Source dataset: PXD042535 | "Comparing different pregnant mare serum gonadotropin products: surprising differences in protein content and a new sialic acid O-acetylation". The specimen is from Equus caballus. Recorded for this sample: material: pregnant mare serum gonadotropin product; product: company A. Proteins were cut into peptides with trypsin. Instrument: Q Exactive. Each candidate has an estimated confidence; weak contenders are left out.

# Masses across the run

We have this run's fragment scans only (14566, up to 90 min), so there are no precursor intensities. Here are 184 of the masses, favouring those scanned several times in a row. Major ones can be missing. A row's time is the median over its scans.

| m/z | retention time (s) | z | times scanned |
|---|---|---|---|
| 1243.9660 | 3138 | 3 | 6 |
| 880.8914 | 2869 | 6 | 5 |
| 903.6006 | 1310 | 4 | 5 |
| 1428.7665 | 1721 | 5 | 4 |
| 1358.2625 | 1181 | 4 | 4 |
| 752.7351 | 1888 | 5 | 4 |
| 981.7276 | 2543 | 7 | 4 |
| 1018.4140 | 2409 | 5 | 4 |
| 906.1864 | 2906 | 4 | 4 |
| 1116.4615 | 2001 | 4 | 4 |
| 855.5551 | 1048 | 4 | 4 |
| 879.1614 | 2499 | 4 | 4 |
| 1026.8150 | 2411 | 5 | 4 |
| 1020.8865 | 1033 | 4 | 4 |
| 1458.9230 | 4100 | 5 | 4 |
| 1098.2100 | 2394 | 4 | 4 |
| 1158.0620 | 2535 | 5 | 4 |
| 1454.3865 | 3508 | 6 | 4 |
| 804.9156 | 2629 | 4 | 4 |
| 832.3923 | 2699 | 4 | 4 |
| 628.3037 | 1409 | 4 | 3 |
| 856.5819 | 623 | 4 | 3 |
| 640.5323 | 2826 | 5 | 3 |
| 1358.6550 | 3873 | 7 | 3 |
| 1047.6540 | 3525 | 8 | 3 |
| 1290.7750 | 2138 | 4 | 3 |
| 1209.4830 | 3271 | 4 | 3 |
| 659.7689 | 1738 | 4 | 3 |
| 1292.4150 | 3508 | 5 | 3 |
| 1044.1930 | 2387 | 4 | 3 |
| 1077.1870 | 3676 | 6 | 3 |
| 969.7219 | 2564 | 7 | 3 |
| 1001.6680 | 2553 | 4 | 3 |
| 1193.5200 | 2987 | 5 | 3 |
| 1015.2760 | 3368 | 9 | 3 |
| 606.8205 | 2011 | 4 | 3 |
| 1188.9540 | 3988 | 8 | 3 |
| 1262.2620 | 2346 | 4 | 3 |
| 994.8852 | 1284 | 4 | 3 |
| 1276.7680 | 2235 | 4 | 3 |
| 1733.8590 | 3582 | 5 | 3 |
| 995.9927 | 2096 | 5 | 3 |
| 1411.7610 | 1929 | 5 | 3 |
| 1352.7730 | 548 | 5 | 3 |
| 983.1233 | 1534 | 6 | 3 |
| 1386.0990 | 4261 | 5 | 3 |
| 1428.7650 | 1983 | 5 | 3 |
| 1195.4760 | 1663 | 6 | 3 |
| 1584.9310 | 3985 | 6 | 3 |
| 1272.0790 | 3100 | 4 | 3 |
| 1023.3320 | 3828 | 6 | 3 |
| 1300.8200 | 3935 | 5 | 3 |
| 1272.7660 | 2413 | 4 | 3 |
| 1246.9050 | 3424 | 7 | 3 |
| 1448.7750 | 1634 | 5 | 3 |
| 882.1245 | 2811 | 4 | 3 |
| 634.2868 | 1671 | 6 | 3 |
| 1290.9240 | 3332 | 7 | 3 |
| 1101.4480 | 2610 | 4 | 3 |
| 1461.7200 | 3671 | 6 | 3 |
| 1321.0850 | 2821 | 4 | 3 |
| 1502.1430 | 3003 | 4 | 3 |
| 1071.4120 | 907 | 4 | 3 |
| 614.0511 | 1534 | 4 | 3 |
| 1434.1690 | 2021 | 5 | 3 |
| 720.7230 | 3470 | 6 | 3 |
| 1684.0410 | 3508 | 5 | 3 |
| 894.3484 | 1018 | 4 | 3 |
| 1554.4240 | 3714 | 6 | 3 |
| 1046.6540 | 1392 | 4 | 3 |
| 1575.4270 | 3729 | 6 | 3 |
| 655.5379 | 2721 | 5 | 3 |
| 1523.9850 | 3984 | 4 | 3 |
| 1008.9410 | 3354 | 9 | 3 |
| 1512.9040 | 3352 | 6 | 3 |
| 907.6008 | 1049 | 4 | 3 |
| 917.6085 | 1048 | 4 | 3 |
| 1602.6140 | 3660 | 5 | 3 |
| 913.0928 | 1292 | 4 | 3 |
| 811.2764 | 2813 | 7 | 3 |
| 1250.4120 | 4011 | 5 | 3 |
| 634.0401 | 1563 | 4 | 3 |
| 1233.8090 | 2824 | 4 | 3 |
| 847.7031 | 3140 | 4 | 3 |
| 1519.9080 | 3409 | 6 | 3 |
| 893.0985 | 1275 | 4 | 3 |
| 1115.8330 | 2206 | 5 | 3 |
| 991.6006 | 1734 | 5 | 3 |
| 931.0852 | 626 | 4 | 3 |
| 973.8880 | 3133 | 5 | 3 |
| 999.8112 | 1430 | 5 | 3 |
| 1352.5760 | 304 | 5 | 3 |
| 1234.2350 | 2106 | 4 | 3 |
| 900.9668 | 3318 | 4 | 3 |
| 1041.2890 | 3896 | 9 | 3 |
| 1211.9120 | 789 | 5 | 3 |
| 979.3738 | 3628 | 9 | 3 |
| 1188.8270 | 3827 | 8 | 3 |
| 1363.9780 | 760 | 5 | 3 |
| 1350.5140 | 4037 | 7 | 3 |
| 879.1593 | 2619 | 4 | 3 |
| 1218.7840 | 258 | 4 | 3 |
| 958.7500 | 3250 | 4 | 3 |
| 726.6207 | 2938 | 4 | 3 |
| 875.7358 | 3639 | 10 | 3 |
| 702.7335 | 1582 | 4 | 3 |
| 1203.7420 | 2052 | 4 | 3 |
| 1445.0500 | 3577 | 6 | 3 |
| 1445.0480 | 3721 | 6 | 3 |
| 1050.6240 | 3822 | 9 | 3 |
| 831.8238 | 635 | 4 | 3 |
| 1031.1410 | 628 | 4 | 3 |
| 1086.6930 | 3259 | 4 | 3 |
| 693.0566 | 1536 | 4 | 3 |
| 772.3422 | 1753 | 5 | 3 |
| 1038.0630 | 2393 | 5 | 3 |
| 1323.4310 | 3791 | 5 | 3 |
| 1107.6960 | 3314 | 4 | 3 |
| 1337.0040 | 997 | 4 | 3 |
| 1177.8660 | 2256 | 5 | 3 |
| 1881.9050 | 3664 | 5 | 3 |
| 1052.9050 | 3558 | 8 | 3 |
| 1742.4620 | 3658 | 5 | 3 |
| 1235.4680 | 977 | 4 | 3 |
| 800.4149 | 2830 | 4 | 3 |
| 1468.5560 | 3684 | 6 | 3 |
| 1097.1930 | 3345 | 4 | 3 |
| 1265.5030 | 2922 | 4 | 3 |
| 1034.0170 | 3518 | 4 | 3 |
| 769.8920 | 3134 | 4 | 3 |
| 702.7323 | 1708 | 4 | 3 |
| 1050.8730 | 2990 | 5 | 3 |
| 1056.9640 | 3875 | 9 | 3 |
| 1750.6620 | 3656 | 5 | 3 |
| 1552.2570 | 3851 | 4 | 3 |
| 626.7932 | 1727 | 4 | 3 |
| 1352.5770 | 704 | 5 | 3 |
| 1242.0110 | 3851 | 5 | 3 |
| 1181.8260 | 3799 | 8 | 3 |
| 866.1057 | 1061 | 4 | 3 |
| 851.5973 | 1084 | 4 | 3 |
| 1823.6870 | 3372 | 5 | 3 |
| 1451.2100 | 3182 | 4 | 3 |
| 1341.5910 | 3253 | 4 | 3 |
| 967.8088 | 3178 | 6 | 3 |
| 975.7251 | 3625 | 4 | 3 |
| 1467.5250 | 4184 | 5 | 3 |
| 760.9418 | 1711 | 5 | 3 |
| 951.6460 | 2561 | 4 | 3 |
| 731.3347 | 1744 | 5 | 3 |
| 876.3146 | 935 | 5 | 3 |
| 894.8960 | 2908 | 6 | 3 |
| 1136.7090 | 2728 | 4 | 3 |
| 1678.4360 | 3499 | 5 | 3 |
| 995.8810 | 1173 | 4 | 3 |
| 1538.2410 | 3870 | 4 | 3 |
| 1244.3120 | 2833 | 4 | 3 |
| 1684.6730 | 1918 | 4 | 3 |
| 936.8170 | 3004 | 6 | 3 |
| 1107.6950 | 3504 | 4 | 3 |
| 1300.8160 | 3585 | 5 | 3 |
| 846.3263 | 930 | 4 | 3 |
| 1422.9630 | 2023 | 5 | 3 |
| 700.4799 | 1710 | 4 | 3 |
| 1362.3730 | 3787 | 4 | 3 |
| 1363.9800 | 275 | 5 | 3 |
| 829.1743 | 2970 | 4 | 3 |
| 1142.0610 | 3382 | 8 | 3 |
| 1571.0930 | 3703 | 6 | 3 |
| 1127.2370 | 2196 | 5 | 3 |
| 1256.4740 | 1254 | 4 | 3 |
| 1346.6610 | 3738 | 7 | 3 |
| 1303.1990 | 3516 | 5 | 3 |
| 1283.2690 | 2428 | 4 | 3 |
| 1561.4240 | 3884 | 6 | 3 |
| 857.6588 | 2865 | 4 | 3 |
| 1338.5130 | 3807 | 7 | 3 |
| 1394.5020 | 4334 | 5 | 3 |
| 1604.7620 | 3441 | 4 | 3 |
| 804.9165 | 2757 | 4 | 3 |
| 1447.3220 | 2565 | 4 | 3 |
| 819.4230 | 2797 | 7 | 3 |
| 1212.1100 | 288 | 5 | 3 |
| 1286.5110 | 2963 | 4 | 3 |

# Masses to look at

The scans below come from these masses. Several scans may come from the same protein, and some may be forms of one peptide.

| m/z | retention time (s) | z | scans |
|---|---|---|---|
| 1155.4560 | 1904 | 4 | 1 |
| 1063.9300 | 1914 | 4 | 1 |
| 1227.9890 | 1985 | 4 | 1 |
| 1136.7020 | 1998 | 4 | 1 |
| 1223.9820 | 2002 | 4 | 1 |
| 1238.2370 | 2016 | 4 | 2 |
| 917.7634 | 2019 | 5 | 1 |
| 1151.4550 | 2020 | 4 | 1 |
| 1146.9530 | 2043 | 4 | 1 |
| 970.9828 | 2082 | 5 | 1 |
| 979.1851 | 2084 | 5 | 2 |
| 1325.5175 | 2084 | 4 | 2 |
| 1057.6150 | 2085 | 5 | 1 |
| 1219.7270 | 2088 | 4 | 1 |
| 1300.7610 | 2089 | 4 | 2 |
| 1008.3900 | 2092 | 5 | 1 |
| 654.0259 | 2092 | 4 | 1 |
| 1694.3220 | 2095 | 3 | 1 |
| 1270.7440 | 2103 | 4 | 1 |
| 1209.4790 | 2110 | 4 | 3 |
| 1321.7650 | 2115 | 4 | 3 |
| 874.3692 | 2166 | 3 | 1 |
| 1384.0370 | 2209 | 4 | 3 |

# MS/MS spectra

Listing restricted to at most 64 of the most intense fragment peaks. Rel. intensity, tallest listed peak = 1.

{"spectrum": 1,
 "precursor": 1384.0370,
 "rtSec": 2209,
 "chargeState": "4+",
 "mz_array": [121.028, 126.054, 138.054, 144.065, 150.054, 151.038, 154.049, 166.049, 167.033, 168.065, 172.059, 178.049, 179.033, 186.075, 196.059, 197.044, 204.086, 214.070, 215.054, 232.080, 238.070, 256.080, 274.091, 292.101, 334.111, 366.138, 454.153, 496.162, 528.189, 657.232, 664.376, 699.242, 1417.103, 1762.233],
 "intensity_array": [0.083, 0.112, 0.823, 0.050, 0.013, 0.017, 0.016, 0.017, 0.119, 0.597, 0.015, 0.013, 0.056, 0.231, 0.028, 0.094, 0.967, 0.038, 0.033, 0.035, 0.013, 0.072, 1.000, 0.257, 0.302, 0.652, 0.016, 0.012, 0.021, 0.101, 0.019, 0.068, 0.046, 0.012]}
Likeliest peptide: not identified

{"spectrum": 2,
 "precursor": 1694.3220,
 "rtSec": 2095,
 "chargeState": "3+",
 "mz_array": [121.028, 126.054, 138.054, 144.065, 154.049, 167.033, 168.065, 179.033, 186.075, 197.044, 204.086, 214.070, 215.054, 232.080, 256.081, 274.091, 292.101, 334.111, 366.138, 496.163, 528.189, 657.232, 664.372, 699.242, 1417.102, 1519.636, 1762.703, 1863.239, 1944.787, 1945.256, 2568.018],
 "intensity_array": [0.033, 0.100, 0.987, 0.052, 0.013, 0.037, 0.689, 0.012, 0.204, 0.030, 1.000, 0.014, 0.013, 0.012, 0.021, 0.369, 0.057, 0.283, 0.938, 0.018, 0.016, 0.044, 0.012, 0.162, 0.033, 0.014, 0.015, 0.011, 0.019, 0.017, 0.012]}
Likeliest peptide: no reliable match

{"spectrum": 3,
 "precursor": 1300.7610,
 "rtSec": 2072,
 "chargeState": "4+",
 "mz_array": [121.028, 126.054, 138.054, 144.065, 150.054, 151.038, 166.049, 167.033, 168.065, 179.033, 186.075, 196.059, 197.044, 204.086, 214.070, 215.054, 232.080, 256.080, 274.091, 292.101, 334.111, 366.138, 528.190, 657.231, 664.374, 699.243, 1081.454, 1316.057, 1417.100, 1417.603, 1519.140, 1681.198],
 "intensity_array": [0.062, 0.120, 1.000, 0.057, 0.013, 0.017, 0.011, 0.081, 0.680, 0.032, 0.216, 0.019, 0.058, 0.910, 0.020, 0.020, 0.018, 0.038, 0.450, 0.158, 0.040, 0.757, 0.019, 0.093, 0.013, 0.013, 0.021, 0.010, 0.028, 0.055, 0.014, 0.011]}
Likeliest peptide: no peptide assigned

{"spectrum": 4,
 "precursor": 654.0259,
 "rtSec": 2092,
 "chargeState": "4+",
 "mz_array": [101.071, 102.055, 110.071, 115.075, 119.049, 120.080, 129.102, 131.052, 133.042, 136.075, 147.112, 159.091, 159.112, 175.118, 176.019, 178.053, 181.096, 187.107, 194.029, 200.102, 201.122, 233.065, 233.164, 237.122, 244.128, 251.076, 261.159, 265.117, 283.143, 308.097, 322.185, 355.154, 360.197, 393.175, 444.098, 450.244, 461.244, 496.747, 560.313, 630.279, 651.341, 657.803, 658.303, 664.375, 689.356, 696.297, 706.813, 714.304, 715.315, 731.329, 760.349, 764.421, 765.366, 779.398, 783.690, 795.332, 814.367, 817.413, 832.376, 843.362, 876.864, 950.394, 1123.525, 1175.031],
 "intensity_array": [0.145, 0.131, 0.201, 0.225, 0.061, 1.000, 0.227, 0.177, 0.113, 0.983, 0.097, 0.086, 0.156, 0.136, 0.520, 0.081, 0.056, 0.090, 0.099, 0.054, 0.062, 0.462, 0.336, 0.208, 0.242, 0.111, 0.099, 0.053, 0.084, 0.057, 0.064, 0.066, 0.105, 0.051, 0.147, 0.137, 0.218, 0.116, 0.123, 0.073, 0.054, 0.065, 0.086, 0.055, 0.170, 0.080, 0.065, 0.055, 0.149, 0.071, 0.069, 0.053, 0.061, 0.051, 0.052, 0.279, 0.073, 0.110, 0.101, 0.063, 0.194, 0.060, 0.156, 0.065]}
Likeliest peptide: TYQASYFYC(cam)DAN(-nh3)HTEDTIQFR - medium
Protein: Lipocalin/cytosolic fatty-acid binding domain-containing protein (LOC100050100, A0A9L0RPN5), if the peptide is right
Explained peaks: 175.118 is y1 | 322.185 is y2 | 450.244 is y3 | 664.375 is y5 | 779.398 is y6 | 657.803 is y11²⁺ | 715.315 is y12²⁺ | 795.332 is y13²⁺ | 876.864 is y14²⁺ | 950.394 is y15²⁺ | 265.117 is b2 | 393.175 is b3 | 714.304 is b6 | 696.297 is b6-H2O | 843.362 is b7-H2O | 237.122 is a2 | 200.102 is int QA | 101.071 is imm(Q) | 102.055 is imm(E) | 110.071 is imm(H) | 120.080 is imm(F) | 133.042 is imm(C(cam)) | 136.075 is imm(Y) | 658.303 is y11²⁺ iso1

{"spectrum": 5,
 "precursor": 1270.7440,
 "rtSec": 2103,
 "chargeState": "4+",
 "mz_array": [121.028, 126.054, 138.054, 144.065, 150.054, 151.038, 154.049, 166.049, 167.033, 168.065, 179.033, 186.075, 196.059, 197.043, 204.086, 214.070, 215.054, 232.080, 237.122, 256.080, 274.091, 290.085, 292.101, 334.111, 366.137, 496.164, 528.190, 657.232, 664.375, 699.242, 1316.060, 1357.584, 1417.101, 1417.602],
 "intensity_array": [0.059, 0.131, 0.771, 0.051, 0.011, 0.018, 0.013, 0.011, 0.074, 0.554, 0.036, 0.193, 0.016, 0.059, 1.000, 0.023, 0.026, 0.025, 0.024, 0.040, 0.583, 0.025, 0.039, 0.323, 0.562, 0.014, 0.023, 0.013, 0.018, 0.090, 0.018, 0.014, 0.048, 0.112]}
Likeliest peptide: no confident match

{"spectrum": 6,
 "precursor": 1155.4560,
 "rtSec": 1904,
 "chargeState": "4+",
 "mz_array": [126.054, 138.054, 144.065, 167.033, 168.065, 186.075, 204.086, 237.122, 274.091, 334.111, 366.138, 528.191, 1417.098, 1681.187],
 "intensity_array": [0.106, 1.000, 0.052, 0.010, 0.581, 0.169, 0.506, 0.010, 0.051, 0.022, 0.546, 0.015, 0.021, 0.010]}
Likeliest peptide: not identified

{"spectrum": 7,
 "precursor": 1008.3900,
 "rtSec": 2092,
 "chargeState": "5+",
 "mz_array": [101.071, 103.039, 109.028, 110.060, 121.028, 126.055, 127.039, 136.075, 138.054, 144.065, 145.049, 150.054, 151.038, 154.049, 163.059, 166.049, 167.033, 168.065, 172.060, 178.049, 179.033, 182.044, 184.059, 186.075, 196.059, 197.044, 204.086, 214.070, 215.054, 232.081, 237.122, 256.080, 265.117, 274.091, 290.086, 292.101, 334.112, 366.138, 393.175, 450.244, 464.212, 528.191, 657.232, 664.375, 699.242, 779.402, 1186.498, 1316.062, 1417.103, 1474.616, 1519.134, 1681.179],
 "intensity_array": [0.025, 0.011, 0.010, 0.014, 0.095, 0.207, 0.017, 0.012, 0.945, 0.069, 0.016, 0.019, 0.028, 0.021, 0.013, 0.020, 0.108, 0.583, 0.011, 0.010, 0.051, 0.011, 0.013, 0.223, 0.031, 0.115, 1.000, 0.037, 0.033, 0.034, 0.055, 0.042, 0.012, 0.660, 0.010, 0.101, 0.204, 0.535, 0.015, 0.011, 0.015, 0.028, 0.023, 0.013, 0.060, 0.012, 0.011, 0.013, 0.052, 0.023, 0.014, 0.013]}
Likeliest peptide: unidentified

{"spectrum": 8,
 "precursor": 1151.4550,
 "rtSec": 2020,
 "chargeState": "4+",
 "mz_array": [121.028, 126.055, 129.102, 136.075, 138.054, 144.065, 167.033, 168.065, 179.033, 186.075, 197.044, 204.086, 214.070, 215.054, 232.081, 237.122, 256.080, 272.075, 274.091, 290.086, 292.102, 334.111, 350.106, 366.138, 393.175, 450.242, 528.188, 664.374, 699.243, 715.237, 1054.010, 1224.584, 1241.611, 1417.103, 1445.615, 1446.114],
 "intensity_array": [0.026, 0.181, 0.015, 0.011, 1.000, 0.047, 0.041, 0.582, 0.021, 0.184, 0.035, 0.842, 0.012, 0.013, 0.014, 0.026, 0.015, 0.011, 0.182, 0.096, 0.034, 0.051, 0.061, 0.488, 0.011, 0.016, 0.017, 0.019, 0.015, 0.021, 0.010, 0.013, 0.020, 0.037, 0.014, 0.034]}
Likeliest peptide: no reliable match

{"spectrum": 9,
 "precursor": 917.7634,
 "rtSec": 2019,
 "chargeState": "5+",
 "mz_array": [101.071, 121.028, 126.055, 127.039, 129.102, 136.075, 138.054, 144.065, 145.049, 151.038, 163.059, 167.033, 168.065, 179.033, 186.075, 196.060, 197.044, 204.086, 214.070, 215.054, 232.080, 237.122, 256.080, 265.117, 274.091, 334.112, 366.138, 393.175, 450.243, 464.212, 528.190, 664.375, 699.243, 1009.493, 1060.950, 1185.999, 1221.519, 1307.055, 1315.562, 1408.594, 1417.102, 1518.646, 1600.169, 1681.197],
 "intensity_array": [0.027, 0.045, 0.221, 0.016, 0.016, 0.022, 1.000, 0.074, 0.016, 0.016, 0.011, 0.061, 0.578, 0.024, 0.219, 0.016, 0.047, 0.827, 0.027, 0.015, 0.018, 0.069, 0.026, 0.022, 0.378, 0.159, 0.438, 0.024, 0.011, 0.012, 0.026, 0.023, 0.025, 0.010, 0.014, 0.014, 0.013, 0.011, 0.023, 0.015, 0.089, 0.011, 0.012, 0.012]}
Likeliest peptide: TYQASYFYC(cam)DANHTEDTIQFR plus an N-glycan near 1955 Da; its composition is open - fairly high
Protein: Lipocalin/cytosolic fatty-acid binding domain-containing protein (LOC100050100, A0A9L0RPN5)
Explained peaks: 450.243 is y3 | 664.375 is y5 | 1009.493 is y8 | 265.117 is b2 | 393.175 is b3 | 464.212 is b4 | 237.122 is a2 | 138.054 is ox HexNAc fragment | 144.065 is ox HexNAc fragment | 168.065 is ox HexNAc-2H2O | 186.075 is ox HexNAc-H2O | 204.086 is ox HexNAc | 274.091 is ox NeuAc-H2O | 366.138 is ox HexHexNAc | 528.190 is ox Hex2HexNAc | 1315.562 is Y0²⁺ | 1417.102 is Y1²⁺ | 1518.646 is Y2²⁺ | 101.071 is imm(Q) | 136.075 is imm(Y)

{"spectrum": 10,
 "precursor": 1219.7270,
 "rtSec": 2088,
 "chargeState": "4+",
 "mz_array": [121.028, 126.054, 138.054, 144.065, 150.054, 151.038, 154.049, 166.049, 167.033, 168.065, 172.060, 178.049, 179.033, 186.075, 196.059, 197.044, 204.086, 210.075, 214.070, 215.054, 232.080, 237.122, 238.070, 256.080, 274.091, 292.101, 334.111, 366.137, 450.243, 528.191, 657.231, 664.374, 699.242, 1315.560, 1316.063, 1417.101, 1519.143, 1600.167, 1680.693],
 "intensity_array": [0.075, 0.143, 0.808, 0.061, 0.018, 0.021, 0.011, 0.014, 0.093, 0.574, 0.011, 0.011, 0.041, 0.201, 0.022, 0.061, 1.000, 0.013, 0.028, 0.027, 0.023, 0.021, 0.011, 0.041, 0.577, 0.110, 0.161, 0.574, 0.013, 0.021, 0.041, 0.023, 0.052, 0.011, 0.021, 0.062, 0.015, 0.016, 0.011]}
Likeliest peptide: unidentified

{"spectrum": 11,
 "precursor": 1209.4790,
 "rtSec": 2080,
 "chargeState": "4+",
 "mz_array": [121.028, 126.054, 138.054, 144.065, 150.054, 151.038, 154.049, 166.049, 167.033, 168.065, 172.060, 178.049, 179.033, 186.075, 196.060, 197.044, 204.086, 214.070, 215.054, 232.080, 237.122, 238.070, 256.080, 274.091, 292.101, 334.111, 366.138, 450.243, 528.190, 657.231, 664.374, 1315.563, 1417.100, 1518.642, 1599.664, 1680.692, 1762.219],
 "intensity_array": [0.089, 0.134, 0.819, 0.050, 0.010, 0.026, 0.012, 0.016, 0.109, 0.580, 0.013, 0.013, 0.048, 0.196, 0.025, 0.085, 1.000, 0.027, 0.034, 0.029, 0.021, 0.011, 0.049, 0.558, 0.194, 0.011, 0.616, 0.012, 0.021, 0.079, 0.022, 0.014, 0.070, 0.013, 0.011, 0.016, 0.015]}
Likeliest peptide: none found

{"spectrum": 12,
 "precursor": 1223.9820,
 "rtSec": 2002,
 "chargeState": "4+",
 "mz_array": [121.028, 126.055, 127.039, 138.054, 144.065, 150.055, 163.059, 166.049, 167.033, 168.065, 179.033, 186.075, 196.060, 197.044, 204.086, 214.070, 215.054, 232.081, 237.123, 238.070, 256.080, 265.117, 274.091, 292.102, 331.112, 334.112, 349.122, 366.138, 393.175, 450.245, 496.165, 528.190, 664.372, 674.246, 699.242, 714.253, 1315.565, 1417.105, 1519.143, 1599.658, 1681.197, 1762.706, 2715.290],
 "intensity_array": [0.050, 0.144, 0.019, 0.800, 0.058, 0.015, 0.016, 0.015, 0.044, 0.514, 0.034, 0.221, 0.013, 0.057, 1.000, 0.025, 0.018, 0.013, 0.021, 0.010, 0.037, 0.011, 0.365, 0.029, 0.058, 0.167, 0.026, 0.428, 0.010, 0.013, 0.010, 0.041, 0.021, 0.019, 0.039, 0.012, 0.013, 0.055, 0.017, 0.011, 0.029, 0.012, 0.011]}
Likeliest peptide: TYQASYFYC(cam)DANHTEDTIQFR carrying about 2263 Da of N-glycan of unsettled composition - fairly high
Protein: Lipocalin/cytosolic fatty-acid binding domain-containing protein (LOC100050100, A0A9L0RPN5)
Explained peaks: 450.245 is y3 | 664.372 is y5 | 265.117 is b2 | 393.175 is b3 | 237.123 is a2 | 138.054 is ox HexNAc fragment | 144.065 is ox HexNAc fragment | 168.065 is ox HexNAc-2H2O | 186.075 is ox HexNAc-H2O | 204.086 is ox HexNAc | 274.091 is ox NeuAc-H2O | 292.102 is ox NeuAc | 366.138 is ox HexHexNAc | 528.190 is ox Hex2HexNAc | 1315.565 is Y0²⁺ | 1417.105 is Y1²⁺ | 1599.658 is Y3²⁺

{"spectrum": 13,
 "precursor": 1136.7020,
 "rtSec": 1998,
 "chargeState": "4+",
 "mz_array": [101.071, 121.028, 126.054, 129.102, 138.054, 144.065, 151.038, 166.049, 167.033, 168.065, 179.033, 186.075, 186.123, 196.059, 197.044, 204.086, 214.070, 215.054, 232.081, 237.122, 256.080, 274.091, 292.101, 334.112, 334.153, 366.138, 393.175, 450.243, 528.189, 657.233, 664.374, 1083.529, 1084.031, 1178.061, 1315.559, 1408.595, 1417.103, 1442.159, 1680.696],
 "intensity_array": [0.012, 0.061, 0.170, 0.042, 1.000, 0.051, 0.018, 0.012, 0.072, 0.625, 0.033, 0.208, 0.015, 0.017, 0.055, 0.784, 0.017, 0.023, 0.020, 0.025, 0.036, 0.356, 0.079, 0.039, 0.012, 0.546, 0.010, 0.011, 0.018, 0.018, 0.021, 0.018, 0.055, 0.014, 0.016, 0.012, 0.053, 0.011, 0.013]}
Likeliest peptide: no reliable match

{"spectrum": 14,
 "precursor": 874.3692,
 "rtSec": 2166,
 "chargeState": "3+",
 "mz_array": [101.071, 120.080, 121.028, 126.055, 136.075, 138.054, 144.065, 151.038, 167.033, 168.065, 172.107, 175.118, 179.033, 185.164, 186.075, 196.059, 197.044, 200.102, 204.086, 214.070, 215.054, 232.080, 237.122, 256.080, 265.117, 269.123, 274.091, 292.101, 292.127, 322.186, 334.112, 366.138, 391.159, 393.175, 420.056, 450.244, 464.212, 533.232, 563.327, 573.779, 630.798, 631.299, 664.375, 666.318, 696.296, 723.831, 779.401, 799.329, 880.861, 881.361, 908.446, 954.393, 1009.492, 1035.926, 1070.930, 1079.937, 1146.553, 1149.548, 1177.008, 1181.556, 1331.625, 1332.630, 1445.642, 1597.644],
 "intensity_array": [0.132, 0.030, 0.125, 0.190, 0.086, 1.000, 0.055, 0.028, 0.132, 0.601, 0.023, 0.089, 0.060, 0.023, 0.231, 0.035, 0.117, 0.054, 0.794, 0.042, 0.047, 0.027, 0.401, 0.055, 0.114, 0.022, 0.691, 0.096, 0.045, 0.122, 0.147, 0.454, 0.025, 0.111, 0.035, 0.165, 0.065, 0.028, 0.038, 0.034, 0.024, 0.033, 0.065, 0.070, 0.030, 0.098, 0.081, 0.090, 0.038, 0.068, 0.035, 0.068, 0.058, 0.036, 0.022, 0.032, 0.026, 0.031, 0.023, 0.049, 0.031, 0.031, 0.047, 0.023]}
Likeliest peptide: TYQASYFYC(triox)DANHTEDTIQFR - fairly high
Protein: Lipocalin/cytosolic fatty-acid binding domain-containing protein (LOC100050100, A0A9L0RPN5)
Explained peaks: 175.118 is y1 | 322.186 is y2 | 450.244 is y3 | 563.327 is y4 | 664.375 is y5 | 779.401 is y6 | 908.446 is y7 | 1009.492 is y8 | 1146.553 is y9 | 573.779 is y9²⁺ | 630.798 is y10²⁺ | 1331.625 is y11 | 666.318 is y11²⁺ | 723.831 is y12²⁺ | 1597.644 is y13 | 799.329 is y13²⁺ | 880.861 is y14²⁺ | 954.393 is y15²⁺ | 1035.926 is y16²⁺ | 265.117 is b2 | 393.175 is b3 | 464.212 is b4 | 1070.930 is y17-NH3²⁺ | 533.232 is b5-H2O | 696.296 is b6-H2O | 237.122 is a2 | 101.071 is imm(Q) | 120.080 is imm(F) | 136.075 is imm(Y) | 631.299 is y10²⁺ iso1 | 881.361 is y14²⁺ iso1 | 1332.630 is y11 iso1

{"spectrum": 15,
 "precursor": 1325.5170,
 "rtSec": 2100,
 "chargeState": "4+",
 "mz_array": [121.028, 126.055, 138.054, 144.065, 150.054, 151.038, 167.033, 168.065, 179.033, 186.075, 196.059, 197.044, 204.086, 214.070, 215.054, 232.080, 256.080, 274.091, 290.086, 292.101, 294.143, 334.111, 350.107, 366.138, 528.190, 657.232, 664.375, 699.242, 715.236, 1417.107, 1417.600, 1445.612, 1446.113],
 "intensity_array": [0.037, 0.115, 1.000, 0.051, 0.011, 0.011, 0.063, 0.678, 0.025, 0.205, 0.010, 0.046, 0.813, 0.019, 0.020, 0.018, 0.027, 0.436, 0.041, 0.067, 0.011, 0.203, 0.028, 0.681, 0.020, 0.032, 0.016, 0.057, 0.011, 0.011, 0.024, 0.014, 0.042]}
Likeliest peptide: no confident match

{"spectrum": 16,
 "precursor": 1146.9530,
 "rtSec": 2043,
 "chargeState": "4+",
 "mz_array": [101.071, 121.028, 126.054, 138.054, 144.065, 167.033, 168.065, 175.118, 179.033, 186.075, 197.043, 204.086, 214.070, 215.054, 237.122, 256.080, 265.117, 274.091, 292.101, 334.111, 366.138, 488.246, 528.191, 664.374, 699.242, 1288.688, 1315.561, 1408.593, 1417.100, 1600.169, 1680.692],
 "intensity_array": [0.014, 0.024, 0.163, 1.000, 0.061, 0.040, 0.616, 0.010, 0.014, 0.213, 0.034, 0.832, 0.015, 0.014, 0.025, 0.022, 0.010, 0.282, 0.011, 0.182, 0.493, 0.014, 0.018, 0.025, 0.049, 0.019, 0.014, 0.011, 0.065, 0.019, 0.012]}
Likeliest peptide: unknown

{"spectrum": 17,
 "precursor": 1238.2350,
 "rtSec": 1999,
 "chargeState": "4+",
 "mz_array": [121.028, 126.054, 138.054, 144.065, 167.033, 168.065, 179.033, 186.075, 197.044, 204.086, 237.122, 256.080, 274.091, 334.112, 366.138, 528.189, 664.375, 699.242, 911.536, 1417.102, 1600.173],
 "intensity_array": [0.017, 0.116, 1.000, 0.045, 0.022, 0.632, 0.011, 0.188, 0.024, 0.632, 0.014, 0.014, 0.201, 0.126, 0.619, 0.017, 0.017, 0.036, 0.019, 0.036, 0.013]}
Likeliest peptide: no reliable match

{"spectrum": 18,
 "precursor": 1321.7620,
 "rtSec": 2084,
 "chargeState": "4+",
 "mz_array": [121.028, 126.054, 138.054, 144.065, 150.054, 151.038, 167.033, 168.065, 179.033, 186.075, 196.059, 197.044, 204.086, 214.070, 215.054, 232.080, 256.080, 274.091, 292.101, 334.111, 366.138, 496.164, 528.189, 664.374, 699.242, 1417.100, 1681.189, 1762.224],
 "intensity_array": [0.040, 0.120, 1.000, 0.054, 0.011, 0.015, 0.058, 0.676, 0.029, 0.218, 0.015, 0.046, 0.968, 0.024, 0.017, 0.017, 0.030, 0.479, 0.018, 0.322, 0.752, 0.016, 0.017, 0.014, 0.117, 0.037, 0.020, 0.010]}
Likeliest peptide: no reliable match

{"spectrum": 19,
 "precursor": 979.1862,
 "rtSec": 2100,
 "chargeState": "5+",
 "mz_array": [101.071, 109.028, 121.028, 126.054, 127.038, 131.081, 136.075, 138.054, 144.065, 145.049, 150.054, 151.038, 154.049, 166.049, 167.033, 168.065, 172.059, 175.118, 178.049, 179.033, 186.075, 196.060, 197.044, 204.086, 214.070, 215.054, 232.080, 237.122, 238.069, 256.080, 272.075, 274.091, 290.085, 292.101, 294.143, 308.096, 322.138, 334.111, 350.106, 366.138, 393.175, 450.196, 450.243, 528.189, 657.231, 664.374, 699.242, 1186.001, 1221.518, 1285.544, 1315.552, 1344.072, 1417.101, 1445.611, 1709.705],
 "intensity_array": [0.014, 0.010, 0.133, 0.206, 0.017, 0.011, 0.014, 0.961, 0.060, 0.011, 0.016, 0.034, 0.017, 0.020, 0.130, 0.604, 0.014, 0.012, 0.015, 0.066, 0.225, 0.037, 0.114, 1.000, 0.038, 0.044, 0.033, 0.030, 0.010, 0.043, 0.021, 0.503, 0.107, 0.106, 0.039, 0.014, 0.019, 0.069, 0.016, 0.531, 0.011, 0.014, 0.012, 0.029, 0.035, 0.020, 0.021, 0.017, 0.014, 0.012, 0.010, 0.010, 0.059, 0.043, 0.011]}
Likeliest peptide: TYQASYFYC(cam)DAN(HexNAc5Hex4NeuAc1NeuGc1)HTEDTIQFR - fairly high
Protein: Lipocalin/cytosolic fatty-acid binding domain-containing protein (LOC100050100, A0A9L0RPN5)
Explained peaks: 175.118 is y1 | 450.243 is y3 | 664.374 is y5 | 393.175 is b3 | 237.122 is a2 | 138.054 is ox HexNAc fragment | 144.065 is ox HexNAc fragment | 168.065 is ox HexNAc-2H2O | 186.075 is ox HexNAc-H2O | 204.086 is ox HexNAc | 274.091 is ox NeuAc-H2O | 290.085 is ox NeuGc-H2O | 292.101 is ox NeuAc | 308.096 is ox NeuGc | 366.138 is ox HexHexNAc | 528.189 is ox Hex2HexNAc | 657.231 is ox HexHexNAcNeuAc | 1315.552 is Y0²⁺ | 1417.101 is Y1²⁺ | 322.138 is int ASY | 450.196 is int YQAS | 101.071 is imm(Q) | 136.075 is imm(Y)

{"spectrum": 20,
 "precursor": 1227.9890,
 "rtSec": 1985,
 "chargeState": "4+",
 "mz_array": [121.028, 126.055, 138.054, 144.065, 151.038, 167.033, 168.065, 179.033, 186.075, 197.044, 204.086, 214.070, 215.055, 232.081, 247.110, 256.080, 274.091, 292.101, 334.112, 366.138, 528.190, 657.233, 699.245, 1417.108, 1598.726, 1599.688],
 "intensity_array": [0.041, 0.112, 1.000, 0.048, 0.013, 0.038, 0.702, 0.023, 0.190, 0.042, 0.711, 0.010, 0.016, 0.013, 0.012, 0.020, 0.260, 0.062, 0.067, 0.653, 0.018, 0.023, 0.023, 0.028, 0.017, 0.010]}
Likeliest peptide: no reliable match

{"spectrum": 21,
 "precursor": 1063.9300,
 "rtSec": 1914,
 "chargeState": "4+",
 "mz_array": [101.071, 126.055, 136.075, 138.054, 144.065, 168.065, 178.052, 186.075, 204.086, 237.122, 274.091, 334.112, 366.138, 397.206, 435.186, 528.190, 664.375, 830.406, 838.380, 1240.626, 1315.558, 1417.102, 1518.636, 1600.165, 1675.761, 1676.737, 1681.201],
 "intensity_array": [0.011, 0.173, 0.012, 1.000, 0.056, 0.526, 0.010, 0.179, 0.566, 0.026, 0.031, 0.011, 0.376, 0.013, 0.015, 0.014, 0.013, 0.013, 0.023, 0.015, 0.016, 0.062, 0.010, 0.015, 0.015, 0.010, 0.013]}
Likeliest peptide: no peptide assigned

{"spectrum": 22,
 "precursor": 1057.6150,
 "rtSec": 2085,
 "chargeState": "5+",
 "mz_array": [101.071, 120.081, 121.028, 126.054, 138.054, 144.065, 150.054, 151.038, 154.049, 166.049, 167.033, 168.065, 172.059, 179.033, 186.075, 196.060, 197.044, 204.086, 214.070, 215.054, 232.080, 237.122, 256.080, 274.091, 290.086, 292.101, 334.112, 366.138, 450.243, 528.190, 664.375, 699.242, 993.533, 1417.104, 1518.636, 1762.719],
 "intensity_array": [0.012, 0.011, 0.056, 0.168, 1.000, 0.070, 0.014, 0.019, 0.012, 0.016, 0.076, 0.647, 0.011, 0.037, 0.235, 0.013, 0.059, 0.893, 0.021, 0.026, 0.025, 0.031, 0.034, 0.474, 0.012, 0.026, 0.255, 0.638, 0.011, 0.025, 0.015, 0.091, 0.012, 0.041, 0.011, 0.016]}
Likeliest peptide: none found

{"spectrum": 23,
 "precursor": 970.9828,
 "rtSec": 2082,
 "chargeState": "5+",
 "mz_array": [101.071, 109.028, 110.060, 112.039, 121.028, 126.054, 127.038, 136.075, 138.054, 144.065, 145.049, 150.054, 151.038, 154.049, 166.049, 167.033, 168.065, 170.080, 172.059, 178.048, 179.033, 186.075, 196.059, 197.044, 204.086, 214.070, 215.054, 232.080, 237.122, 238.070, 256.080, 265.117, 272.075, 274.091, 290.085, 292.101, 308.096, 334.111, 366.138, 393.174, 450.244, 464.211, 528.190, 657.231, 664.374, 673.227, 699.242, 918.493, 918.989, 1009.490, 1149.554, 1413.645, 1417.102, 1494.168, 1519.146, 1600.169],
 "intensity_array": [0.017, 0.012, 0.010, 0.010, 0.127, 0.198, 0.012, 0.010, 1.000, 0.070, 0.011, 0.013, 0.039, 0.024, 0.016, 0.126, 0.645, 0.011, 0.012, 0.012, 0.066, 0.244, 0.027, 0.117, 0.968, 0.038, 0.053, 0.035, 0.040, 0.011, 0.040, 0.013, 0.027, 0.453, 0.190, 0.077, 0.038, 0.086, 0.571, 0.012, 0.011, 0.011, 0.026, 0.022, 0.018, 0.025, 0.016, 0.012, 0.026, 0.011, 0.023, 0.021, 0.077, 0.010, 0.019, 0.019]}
Likeliest peptide: no peptide assigned

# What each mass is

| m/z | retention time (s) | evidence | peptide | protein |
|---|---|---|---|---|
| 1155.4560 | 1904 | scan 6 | unknown | - |
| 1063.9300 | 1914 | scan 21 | unknown | - |
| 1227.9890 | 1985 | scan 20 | unknown | - |
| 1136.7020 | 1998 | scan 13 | unknown | - |
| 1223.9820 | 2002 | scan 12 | TYQASYFYC(cam)DANHTEDTIQFR with an N-glycan of about 2263 Da, composition not settled | Lipocalin/cytosolic fatty-acid binding domain-containing protein (A0A9L0RPN5) |
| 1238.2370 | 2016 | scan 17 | unknown | - |
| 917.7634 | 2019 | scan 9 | TYQASYFYC(cam)DANHTEDTIQFR plus an N-glycan near 1955 Da; its composition is open | Lipocalin/cytosolic fatty-acid binding domain-containing protein (A0A9L0RPN5) |
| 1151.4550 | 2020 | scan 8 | unknown | - |
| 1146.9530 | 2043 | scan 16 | unknown | - |
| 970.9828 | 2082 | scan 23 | unknown | - |
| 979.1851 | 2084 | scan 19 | TYQASYFYC(cam)DAN(HexNAc5Hex4NeuAc1NeuGc1)HTEDTIQFR | Lipocalin/cytosolic fatty-acid binding domain-containing protein (A0A9L0RPN5) |
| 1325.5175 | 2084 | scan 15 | unknown | - |
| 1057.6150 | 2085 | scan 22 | unknown | - |
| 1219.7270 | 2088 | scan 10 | unknown | - |
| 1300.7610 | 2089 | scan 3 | unknown | - |
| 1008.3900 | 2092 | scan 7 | unknown | - |
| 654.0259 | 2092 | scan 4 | TYQASYFYC(cam)DAN(-nh3)HTEDTIQFR (uncertain) | Lipocalin/cytosolic fatty-acid binding domain-containing protein (A0A9L0RPN5), if the peptide is right |
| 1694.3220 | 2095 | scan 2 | unknown | - |
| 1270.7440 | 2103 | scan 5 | unknown | - |
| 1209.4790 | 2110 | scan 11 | unknown | - |
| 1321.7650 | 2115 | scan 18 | unknown | - |
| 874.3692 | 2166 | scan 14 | TYQASYFYC(triox)DANHTEDTIQFR | Lipocalin/cytosolic fatty-acid binding domain-containing protein (A0A9L0RPN5) |
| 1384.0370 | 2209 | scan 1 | unknown | - |